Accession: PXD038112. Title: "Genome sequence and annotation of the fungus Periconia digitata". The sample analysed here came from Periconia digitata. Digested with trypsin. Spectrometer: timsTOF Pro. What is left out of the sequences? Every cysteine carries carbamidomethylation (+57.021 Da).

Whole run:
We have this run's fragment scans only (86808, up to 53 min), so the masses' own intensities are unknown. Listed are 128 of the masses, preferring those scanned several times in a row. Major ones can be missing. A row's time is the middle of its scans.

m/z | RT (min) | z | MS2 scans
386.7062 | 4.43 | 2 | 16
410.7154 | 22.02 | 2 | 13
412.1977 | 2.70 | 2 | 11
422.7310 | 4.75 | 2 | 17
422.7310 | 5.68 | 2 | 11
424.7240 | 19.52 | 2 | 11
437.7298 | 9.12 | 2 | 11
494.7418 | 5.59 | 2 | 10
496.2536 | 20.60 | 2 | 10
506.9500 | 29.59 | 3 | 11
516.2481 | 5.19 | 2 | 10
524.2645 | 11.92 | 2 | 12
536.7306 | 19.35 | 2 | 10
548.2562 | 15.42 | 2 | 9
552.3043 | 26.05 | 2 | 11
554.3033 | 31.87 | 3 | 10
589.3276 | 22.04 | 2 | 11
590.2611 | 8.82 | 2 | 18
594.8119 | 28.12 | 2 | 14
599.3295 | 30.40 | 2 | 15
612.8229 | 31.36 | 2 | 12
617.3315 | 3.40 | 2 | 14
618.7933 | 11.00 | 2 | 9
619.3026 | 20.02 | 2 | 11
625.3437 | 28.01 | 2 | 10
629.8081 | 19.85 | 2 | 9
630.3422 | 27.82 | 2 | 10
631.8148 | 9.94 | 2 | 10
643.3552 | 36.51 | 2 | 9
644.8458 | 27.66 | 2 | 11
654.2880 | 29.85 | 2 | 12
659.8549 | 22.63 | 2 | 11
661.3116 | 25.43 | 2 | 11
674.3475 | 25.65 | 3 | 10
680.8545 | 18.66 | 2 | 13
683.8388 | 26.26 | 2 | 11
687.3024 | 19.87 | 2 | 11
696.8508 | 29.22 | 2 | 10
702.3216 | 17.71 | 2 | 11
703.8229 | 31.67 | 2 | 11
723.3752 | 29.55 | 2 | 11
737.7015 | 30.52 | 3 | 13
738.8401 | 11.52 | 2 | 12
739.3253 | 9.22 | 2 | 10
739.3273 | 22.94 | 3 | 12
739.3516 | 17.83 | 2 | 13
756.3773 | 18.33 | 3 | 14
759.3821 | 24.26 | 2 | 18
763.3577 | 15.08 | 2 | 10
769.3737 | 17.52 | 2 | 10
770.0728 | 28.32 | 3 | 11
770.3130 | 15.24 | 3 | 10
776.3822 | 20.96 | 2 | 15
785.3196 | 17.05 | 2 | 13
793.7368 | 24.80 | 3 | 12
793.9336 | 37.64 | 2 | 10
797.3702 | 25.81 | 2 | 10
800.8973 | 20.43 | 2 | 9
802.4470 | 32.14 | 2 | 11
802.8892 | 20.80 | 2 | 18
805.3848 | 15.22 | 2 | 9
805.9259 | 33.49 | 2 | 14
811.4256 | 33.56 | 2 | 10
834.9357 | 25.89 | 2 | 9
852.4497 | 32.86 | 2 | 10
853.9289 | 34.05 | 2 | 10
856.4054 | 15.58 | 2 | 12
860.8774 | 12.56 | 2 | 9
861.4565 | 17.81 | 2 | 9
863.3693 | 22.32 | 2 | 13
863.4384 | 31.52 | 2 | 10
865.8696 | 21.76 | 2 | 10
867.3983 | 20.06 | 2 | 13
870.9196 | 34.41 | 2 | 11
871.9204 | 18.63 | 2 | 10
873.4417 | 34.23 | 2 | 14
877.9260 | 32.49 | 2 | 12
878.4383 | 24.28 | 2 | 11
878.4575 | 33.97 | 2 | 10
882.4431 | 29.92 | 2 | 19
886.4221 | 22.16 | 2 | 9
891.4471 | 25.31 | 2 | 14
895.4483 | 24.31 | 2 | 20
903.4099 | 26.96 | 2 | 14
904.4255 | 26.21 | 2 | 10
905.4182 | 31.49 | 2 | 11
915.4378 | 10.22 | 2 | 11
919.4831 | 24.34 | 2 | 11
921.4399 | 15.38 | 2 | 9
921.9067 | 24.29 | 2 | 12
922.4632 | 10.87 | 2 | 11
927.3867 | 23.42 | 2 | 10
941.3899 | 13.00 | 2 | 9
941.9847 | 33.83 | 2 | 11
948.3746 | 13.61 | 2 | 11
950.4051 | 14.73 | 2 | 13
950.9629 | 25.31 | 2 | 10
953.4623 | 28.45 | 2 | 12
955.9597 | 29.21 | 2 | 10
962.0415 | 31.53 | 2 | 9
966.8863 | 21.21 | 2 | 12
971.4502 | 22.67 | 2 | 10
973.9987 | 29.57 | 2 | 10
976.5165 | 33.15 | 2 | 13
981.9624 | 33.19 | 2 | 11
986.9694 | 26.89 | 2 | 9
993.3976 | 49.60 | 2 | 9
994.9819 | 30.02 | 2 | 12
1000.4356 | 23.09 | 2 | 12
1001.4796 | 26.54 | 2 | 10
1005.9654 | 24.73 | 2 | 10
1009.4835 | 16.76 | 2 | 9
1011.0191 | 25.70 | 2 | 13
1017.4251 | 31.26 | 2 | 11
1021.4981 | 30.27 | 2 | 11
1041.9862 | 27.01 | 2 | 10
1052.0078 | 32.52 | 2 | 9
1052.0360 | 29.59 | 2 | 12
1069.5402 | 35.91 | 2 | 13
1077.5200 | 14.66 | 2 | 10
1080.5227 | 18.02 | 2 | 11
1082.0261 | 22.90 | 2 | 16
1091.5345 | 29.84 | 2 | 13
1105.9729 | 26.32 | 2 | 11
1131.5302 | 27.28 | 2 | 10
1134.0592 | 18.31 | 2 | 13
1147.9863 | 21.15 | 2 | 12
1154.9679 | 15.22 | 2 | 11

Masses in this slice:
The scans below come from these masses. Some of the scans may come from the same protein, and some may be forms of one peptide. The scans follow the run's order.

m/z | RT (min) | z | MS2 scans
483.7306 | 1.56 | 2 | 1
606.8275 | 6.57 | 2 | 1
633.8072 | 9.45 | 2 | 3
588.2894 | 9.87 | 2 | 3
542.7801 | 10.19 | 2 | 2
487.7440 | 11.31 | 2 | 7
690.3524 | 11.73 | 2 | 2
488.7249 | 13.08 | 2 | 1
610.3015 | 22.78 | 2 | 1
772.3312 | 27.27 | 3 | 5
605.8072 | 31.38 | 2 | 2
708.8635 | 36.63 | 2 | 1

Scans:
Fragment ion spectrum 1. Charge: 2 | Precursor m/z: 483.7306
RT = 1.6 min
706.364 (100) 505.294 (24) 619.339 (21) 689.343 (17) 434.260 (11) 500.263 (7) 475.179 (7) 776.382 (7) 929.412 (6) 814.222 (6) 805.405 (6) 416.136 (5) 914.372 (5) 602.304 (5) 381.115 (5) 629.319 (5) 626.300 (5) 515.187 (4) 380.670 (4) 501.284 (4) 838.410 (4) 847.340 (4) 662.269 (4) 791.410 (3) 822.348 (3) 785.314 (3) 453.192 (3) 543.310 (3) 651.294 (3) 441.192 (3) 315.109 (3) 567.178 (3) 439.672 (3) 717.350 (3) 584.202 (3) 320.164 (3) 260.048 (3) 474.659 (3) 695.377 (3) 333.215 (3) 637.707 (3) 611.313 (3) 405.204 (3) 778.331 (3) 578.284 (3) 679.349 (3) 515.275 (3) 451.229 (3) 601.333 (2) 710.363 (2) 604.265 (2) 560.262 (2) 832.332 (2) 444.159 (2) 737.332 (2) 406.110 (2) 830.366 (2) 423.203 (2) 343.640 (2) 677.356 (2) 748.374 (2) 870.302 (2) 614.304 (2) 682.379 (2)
Top candidate: EMSNASVTK
Confidence: 75%
Protein: DUF1690-domain-containing protein (PDIGIT_LOCUS12693, A0A9W4UMP8), if the peptide is right
Fragment assignments: 434.26 = y4 | 444.16 = b4-18 | 505.29 = y5 | 515.19 = b5-18 | 601.33 = y6-18 | 602.30 = y6-17 | 619.34 = y6 | 689.34 = y7-17 | 706.36 = y7

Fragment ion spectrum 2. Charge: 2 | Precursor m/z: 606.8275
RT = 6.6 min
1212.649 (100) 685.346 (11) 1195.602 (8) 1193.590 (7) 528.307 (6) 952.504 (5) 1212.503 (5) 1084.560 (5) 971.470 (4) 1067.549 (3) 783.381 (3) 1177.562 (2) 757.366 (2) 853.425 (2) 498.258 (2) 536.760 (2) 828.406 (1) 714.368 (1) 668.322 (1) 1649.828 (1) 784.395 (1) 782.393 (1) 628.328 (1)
Top candidate: KLEQADPAVNK
Confidence: 99%
Protein: DUF1690-domain-containing protein (PDIGIT_LOCUS12693, A0A9W4UMP8)
Fragment assignments: 528.31 = y5 | 668.32 = b6-17 | 685.35 = b6 | 714.37 = y7 | 782.39 = b7 | 853.43 = b8 | 952.50 = b9 | 971.47 = y9 | 1084.56 = y10 | 1212.65 = precursor

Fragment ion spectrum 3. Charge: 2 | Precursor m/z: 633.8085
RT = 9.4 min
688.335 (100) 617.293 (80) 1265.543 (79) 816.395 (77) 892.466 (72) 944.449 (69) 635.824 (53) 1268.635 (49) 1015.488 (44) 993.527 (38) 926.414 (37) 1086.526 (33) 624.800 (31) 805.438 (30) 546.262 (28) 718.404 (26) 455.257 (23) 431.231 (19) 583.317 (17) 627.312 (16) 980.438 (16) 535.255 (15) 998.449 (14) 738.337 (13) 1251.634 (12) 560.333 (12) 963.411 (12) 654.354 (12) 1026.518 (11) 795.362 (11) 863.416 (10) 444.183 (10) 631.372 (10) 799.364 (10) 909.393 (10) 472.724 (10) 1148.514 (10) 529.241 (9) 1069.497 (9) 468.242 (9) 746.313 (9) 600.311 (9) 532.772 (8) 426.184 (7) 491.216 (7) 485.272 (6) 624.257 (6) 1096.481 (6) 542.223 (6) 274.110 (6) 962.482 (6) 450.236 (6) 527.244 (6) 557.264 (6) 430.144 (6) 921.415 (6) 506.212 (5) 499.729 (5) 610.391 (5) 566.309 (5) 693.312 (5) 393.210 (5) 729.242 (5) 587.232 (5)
Top candidate: SDATSSSATLAQK
Confidence: 99%
Protein: DUF1690-domain-containing protein (PDIGIT_LOCUS12693, A0A9W4UMP8)
Fragment assignments: 532.77 = y11(2+) | 560.33 = y5 | 624.80 = precursor-18(2+) | 631.37 = y6 | 718.40 = y7 | 805.44 = y8 | 892.47 = y9 | 921.42 = b10 | 993.53 = y10

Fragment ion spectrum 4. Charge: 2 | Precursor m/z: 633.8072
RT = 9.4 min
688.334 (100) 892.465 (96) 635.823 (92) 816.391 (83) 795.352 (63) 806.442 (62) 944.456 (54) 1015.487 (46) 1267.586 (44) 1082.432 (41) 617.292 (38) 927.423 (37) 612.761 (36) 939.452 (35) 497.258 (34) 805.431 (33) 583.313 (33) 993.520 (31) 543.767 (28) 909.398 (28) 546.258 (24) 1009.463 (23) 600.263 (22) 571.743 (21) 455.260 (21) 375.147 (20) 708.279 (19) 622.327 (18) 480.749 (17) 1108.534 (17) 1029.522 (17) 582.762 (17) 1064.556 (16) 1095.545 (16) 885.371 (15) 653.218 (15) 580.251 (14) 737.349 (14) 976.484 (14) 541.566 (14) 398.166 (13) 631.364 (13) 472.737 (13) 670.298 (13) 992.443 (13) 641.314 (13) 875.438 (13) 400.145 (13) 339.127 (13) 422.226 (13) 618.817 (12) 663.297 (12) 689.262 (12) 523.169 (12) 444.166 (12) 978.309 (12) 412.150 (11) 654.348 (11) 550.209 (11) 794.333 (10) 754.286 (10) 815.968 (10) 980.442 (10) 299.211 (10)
The same precursor as scan 3 and at about the same time. The peaks in common include scan 3's y6, y8, y9 and y10.
Top candidate: SDATSSSATLAQK
Confidence: 85%
Protein: DUF1690-domain-containing protein (PDIGIT_LOCUS12693, A0A9W4UMP8)
Fragment assignments: 375.15 = b4 | 444.17 = b5-18 | 497.26 = y10(2+) | 631.36 = y6 | 689.26 = b8-18 | 805.43 = y8 | 875.44 = y9-17 | 892.47 = y9 | 976.48 = y10-17 | 992.44 = b11 | 993.52 = y10 | 1064.56 = y11

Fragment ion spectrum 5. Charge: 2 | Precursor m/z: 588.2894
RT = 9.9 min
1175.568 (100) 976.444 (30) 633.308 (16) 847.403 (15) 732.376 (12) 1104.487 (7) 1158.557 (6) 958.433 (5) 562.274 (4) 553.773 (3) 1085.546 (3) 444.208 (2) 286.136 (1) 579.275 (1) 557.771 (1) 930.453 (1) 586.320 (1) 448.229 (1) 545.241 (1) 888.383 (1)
Top candidate: AKEDVANCLR
Confidence: 99%
Protein: DUF1690-domain-containing protein (PDIGIT_LOCUS12693, A0A9W4UMP8)
Fragment assignments: 286.14 = int. DVA | 444.21 = b4 | 448.23 = y3 | 545.24 = y4-17 | 562.27 = y4 | 633.31 = y5 | 732.38 = y6 | 847.40 = y7 | 888.38 = b8 | 958.43 = y8-18 | 976.44 = y8 | 1175.57 = precursor

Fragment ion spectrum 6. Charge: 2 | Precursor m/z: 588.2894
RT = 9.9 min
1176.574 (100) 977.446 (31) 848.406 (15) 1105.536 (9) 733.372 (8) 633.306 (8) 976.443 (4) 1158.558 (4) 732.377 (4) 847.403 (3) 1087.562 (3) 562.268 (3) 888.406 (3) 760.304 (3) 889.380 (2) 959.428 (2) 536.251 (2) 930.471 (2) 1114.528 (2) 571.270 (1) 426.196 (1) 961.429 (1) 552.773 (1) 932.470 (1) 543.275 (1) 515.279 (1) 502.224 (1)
Same precursor as scan 5 and at about the same time. Recurring here: scan 5's y4, y5, y6, y7 and y8.
Top candidate: AKEDVANCLR
Confidence: 90%
Protein: DUF1690-domain-containing protein (PDIGIT_LOCUS12693, A0A9W4UMP8)
Fragment assignments: 426.20 = b4-18 | 515.28 = a5 | 543.28 = b5 | 552.77 = y9(2+) | 562.27 = y4 | 633.31 = y5 | 732.38 = y6 | 847.40 = y7 | 959.43 = y8-17 | 976.44 = y8

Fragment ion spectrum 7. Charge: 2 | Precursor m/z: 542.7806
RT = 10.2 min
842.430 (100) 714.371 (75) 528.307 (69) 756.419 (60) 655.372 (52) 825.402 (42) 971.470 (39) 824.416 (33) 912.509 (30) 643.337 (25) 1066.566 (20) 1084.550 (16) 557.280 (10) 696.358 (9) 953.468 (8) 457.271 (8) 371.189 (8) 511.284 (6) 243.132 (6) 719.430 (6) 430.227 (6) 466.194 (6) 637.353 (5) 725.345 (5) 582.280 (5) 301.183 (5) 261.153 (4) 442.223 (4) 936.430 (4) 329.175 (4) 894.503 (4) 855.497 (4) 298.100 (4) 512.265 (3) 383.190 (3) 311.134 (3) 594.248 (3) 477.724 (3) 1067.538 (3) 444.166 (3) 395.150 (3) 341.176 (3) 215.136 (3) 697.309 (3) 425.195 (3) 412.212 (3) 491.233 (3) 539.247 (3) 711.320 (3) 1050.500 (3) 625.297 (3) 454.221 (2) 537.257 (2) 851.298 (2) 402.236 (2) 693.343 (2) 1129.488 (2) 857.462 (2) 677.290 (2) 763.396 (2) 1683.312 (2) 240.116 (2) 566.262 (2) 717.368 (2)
Compared with scan 2, the neutral mass is about 128.09 Da lighter. Shared peaks include that scan's y5, y7 and y9. Shifted by that mass: scan 2's b8 to 725.35 (b7 here), b9 to 824.42 (b8 here).
Top candidate: LEQADPAVNK
Confidence: 99%
Protein: DUF1690-domain-containing protein (PDIGIT_LOCUS12693, A0A9W4UMP8)
Fragment assignments: 215.14 = a2 | 243.13 = b2 | 261.15 = y2 | 371.19 = b3 | 383.19 = int. DPAV | 425.20 = b4-17 | 442.22 = b4 | 444.17 = int. EQAD | 477.72 = y9-17(2+) | 511.28 = y5-17 | 528.31 = y5 | 539.25 = b5-18 | 643.34 = y6 | 696.36 = y7-18 | 714.37 = y7 | 725.35 = b7 | 824.42 = b8 | 825.40 = y8-17 | 842.43 = y8 | 953.47 = y9-18 | 971.47 = y9 | 1084.55 = precursor
Looks chimeric with: ATGVTPTPAAAK, 2+, precursor 542.80. Ions: 430.23 = b5 | 457.27 = y5 | 655.37 = y7 | 756.42 = y8 | 912.51 = y10

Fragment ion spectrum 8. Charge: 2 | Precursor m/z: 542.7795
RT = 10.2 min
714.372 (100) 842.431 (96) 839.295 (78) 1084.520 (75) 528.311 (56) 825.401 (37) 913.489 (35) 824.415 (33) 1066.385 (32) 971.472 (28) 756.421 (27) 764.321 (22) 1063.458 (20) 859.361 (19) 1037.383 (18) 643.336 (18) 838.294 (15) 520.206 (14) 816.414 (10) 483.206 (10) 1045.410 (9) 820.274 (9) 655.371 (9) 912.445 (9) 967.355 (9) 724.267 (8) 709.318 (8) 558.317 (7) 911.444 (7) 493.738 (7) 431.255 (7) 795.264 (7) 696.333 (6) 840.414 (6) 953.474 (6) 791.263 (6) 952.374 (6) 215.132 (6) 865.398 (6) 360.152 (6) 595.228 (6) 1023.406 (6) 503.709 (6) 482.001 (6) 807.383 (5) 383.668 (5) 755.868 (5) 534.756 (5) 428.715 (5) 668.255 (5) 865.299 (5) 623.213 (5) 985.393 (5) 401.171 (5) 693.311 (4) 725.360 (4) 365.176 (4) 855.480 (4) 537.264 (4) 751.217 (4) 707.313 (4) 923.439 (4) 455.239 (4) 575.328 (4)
The same precursor as scan 7 and at about the same time. Shared peaks include that scan's b8, y5, y6, y7, y8 and y9.
Top candidate: LEQADPAVNK
Confidence: 99%
Protein: DUF1690-domain-containing protein (PDIGIT_LOCUS12693, A0A9W4UMP8)
Fragment assignments: 431.26 = y4 | 528.31 = y5 | 643.34 = y6 | 714.37 = y7 | 807.38 = b8-17 | 824.42 = b8 | 825.40 = y8-17 | 842.43 = y8 | 971.47 = y9

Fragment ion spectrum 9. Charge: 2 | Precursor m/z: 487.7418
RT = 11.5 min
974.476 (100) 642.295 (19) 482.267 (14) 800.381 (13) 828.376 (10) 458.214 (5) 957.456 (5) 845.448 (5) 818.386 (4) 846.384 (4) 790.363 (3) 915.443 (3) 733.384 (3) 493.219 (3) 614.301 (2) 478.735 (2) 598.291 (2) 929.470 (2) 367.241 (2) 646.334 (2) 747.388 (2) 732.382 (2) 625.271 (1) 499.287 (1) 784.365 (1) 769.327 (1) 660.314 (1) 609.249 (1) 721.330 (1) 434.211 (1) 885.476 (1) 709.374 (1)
Top candidate: RPLDCWK
Confidence: 99%
Protein: DUF1690-domain-containing protein (PDIGIT_LOCUS12693, A0A9W4UMP8)
Fragment assignments: 367.24 = b3 | 478.74 = precursor-18(2+) | 482.27 = b4 | 493.22 = y3 | 614.30 = a5 | 625.27 = b5-17 | 642.30 = b5 | 721.33 = y5 | 800.38 = y6-18 | 818.39 = y6 | 828.38 = b6 | 974.48 = precursor

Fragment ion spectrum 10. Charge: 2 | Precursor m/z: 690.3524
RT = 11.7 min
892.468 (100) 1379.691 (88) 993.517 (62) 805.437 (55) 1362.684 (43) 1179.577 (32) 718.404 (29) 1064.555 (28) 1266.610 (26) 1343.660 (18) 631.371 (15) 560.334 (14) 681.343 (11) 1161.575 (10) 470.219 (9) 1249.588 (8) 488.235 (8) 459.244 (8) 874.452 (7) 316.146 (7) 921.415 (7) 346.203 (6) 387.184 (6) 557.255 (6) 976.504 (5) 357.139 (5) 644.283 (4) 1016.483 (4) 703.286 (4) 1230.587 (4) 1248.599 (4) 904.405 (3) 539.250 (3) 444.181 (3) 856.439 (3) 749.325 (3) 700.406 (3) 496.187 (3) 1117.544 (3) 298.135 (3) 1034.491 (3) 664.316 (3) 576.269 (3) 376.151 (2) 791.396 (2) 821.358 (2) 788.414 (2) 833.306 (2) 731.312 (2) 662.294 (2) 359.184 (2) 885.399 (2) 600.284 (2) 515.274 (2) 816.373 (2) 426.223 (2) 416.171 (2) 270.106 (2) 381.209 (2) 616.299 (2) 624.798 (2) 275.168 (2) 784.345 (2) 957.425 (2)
Relative to scan 3, this peptide measures about 113.09 Da heavier. Recurring here: scan 3's y5, y6, y7, y8, y9 and y10. Shifted by that mass: scan 3's b10 to 1034.49 (b11 here).
Top candidate: ISDATSSSATLAQK
Confidence: 99%
Protein: DUF1690-domain-containing protein (PDIGIT_LOCUS12693, A0A9W4UMP8)
Fragment assignments: 275.17 = y2 | 298.14 = b3-18 | 316.15 = b3 | 346.20 = y3 | 387.18 = b4 | 470.22 = b5-18 | 488.24 = b5 | 557.26 = b6-18 | 560.33 = y5 | 624.80 = y13-18(2+) | 631.37 = y6 | 644.28 = b7-18 | 662.29 = b7 | 681.34 = precursor-18(2+) | 718.40 = y7 | 731.31 = b8-18 | 749.33 = b8 | 788.41 = y8-17 | 805.44 = y8 | 874.45 = y9-18 | 892.47 = y9 | 921.42 = b10 | 993.52 = y10 | 1016.48 = b11-18 | 1034.49 = b11 | 1064.56 = y11 | 1161.58 = y12-18 | 1179.58 = y12 | 1248.60 = y13-18 | 1249.59 = y13-17 | 1266.61 = y13 | 1379.69 = precursor

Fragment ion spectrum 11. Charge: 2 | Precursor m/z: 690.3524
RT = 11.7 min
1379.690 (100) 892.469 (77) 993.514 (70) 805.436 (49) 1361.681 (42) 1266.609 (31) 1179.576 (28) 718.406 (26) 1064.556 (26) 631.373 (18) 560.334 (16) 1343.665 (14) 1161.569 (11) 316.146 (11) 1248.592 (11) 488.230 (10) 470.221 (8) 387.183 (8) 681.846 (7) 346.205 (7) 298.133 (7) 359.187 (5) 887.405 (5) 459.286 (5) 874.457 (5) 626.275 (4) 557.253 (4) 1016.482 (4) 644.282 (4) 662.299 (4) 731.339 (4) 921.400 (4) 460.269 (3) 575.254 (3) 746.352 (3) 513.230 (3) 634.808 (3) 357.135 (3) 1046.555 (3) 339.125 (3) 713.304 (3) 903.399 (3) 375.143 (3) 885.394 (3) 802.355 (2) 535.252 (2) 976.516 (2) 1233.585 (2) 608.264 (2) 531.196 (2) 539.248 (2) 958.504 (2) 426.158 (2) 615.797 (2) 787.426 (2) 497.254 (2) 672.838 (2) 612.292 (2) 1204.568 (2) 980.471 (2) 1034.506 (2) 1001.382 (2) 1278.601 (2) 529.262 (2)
Same precursor as scan 10 and at about the same time. The peaks in common include that scan's y6, y7, y8, y9, y10, y11, y12 and y13.
Top candidate: ISDATSSSATLAQK
Confidence: 99%
Protein: DUF1690-domain-containing protein (PDIGIT_LOCUS12693, A0A9W4UMP8)
Fragment assignments: 298.13 = b3-18 | 316.15 = b3 | 346.21 = y3 | 359.19 = a4 | 387.18 = b4 | 459.29 = y4 | 470.22 = b5-18 | 488.23 = b5 | 497.25 = y10(2+) | 557.25 = b6-18 | 560.33 = y5 | 575.25 = b6 | 631.37 = y6 | 644.28 = b7-18 | 662.30 = b7 | 681.85 = precursor-17(2+) | 718.41 = y7 | 787.43 = y8-18 | 802.36 = b9-18 | 805.44 = y8 | 874.46 = y9-18 | 892.47 = y9 | 903.40 = b10-18 | 921.40 = b10 | 993.51 = y10 | 1016.48 = b11-18 | 1034.51 = b11 | 1046.56 = y11-18 | 1064.56 = y11 | 1161.57 = y12-18 | 1179.58 = y12 | 1233.59 = b13 | 1248.59 = y13-18 | 1266.61 = y13 | 1379.69 = precursor

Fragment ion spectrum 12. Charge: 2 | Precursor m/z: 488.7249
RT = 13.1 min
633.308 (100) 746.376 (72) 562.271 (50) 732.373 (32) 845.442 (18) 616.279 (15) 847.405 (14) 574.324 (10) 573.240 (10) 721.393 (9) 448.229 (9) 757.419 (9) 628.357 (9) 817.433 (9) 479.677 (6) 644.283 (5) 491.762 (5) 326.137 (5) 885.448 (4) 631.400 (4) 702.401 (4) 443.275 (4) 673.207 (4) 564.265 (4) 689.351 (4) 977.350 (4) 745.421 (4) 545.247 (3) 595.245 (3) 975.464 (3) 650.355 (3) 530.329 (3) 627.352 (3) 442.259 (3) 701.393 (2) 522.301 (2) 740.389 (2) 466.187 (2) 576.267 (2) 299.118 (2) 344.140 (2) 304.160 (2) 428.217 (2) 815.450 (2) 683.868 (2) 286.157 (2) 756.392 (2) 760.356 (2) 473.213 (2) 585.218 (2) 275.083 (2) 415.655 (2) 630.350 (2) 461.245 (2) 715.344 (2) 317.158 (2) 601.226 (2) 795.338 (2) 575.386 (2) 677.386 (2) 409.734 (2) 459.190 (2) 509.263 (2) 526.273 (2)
Relative to scan 5, this peptide measures about 199.13 Da lighter. Shared peaks include scan 5's y3, y4, y5, y6 and y7.
Top candidate: EDVANCLR
Confidence: 99%
Protein: DUF1690-domain-containing protein (PDIGIT_LOCUS12693, A0A9W4UMP8)
Fragment assignments: 317.16 = y5(2+) | 344.14 = b3 | 448.23 = y3 | 545.25 = y4-17 | 562.27 = y4 | 616.28 = y5-17 | 633.31 = y5 | 715.34 = y6-17 | 732.37 = y6 | 847.41 = y7

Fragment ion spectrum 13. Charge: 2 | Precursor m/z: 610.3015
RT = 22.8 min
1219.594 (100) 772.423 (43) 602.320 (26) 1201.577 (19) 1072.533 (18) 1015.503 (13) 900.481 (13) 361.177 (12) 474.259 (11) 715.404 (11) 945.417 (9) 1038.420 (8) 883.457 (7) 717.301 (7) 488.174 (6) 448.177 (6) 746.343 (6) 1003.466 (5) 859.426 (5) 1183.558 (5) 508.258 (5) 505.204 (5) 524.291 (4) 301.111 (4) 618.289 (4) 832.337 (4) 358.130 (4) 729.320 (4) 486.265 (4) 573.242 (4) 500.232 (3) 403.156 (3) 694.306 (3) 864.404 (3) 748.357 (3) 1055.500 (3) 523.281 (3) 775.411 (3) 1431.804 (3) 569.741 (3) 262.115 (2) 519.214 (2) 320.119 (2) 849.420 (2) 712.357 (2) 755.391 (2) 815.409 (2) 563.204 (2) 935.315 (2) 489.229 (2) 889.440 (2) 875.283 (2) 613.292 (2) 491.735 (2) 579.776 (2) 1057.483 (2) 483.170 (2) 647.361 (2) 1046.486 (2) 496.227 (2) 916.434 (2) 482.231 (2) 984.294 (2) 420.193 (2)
Top candidate: FGDQGLQLGER
Confidence: 99%
Protein: Reverse transcriptase domain-containing protein (PDIGIT_LOCUS14231, A0A9W4XRL1)
Fragment assignments: 301.11 = int. GDQ | 320.12 = b3 | 358.13 = int. GDQG | 361.18 = y3 | 448.18 = b4 | 474.26 = y4 | 488.17 = b5-17 | 505.20 = b5 | 508.26 = y9(2+) | 602.32 = y5 | 618.29 = b6 | 715.40 = y6 | 729.32 = b7-17 | 746.34 = b7 | 755.39 = y7-17 | 772.42 = y7 | 859.43 = b8 | 883.46 = y8-17 | 900.48 = y8 | 916.43 = b9 | 1015.50 = y9 | 1055.50 = y10-17 | 1072.53 = y10 | 1219.59 = precursor

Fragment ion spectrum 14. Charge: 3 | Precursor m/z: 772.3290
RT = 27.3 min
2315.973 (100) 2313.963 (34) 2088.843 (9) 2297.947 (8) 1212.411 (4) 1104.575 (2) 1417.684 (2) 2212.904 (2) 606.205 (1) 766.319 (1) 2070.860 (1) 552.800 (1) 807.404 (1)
Top candidate: NLSGESEQPTDPSLTESLTEK, carrying an iron(III) ion in place of three protons (+52.911 Da) at an undetermined site
Confidence: 40%
Protein: DUF1690-domain-containing protein (PDIGIT_LOCUS12693, A0A9W4UMP8), if the peptide is right
Fragment assignments: 552.80 = y10(2+) | 766.32 = precursor-18(3+) | 807.40 = y7 | 1104.58 = y10 | 1417.68 = y13 | 2070.86 = y19-17

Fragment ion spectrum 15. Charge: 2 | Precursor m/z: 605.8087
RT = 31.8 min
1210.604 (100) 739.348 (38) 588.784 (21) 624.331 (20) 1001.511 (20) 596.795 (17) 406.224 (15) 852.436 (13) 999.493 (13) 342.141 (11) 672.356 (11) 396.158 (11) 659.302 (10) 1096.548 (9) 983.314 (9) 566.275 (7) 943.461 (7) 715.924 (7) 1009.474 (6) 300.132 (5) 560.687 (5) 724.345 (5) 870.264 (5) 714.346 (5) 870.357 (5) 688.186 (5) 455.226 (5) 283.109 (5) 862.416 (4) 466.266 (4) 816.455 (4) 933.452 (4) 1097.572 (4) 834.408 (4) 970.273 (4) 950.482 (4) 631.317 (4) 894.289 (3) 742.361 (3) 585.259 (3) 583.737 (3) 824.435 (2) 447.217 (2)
Top candidate: NPFIDAFATSK
Confidence: 95%
Protein: Reverse transcriptase domain-containing protein (PDIGIT_LOCUS14231, A0A9W4XRL1)
Fragment assignments: 342.14 = b3-17 | 406.22 = y4 | 447.22 = int. FIDA | 455.23 = b4-17 | 596.80 = precursor-18(2+) | 624.33 = y6 | 739.35 = y7 | 834.41 = y8-18 | 852.44 = y8 | 999.49 = y9 | 1096.55 = y10

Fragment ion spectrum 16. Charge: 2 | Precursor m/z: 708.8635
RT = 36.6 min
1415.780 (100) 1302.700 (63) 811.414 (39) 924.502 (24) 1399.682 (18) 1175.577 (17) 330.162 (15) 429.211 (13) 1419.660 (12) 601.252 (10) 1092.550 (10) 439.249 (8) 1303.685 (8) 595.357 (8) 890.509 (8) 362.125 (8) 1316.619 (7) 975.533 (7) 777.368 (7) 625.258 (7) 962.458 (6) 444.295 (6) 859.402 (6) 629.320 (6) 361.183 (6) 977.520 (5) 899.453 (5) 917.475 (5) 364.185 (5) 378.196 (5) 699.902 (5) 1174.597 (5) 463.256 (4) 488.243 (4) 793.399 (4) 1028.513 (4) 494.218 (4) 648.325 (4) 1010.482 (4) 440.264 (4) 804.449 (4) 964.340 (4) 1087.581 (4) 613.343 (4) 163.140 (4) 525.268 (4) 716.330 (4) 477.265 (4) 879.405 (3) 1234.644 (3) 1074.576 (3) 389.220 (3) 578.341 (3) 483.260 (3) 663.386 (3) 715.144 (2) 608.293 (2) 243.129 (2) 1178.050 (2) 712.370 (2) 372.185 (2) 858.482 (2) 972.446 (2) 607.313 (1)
Top candidate: IESYLTDIFTSK
Confidence: 50%
Protein: Reverse transcriptase domain-containing protein (PDIGIT_LOCUS14231, A0A9W4XRL1), if the peptide is right
Fragment assignments: 330.16 = b3 | 793.40 = y7-18 | 811.41 = y7 | 917.48 = b8-18 | 924.50 = y8 | 1087.58 = y9 | 1174.60 = y10

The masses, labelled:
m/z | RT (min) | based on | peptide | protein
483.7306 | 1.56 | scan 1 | EMSNASVTK (uncertain) | DUF1690-domain-containing protein (A0A9W4UMP8), if the peptide is right
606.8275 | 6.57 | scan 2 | KLEQADPAVNK | DUF1690-domain-containing protein (A0A9W4UMP8)
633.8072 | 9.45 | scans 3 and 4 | SDATSSSATLAQK | DUF1690-domain-containing protein (A0A9W4UMP8)
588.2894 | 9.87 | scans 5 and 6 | AKEDVANCLR | DUF1690-domain-containing protein (A0A9W4UMP8)
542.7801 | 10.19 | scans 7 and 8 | LEQADPAVNK | DUF1690-domain-containing protein (A0A9W4UMP8)
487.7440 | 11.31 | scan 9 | RPLDCWK | DUF1690-domain-containing protein (A0A9W4UMP8)
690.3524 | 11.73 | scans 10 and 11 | ISDATSSSATLAQK | DUF1690-domain-containing protein (A0A9W4UMP8)
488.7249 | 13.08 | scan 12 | EDVANCLR | DUF1690-domain-containing protein (A0A9W4UMP8)
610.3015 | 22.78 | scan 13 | FGDQGLQLGER | Reverse transcriptase domain-containing protein (A0A9W4XRL1)
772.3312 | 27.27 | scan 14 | NLSGESEQPTDPSLTESLTEK with an iron(III) ion in place of three protons (+52.911 Da) (unlocalised) (only a guess) | DUF1690-domain-containing protein (A0A9W4UMP8), if the peptide is right
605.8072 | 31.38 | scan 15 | NPFIDAFATSK | Reverse transcriptase domain-containing protein (A0A9W4XRL1)
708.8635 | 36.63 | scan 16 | IESYLTDIFTSK (uncertain) | Reverse transcriptase domain-containing protein (A0A9W4XRL1), if the peptide is right

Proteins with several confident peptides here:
- Scans 2, 3, 4, 5, 6, 7, 8, 9, 10, 11 and 12: 7 peptides of DUF1690-domain-containing protein (PDIGIT_LOCUS12693, A0A9W4UMP8). These scans cover residues 97-110, 137-157 and 162-168 of its 190 residues. Scans 1 and 14 may belong here too.
- Scans 13 and 15: 2 peptides of Reverse transcriptase domain-containing protein (PDIGIT_LOCUS14231, A0A9W4XRL1). These scans cover residues 794-804 and 928-938 of its 958 residues. Scan 16 may belong here too.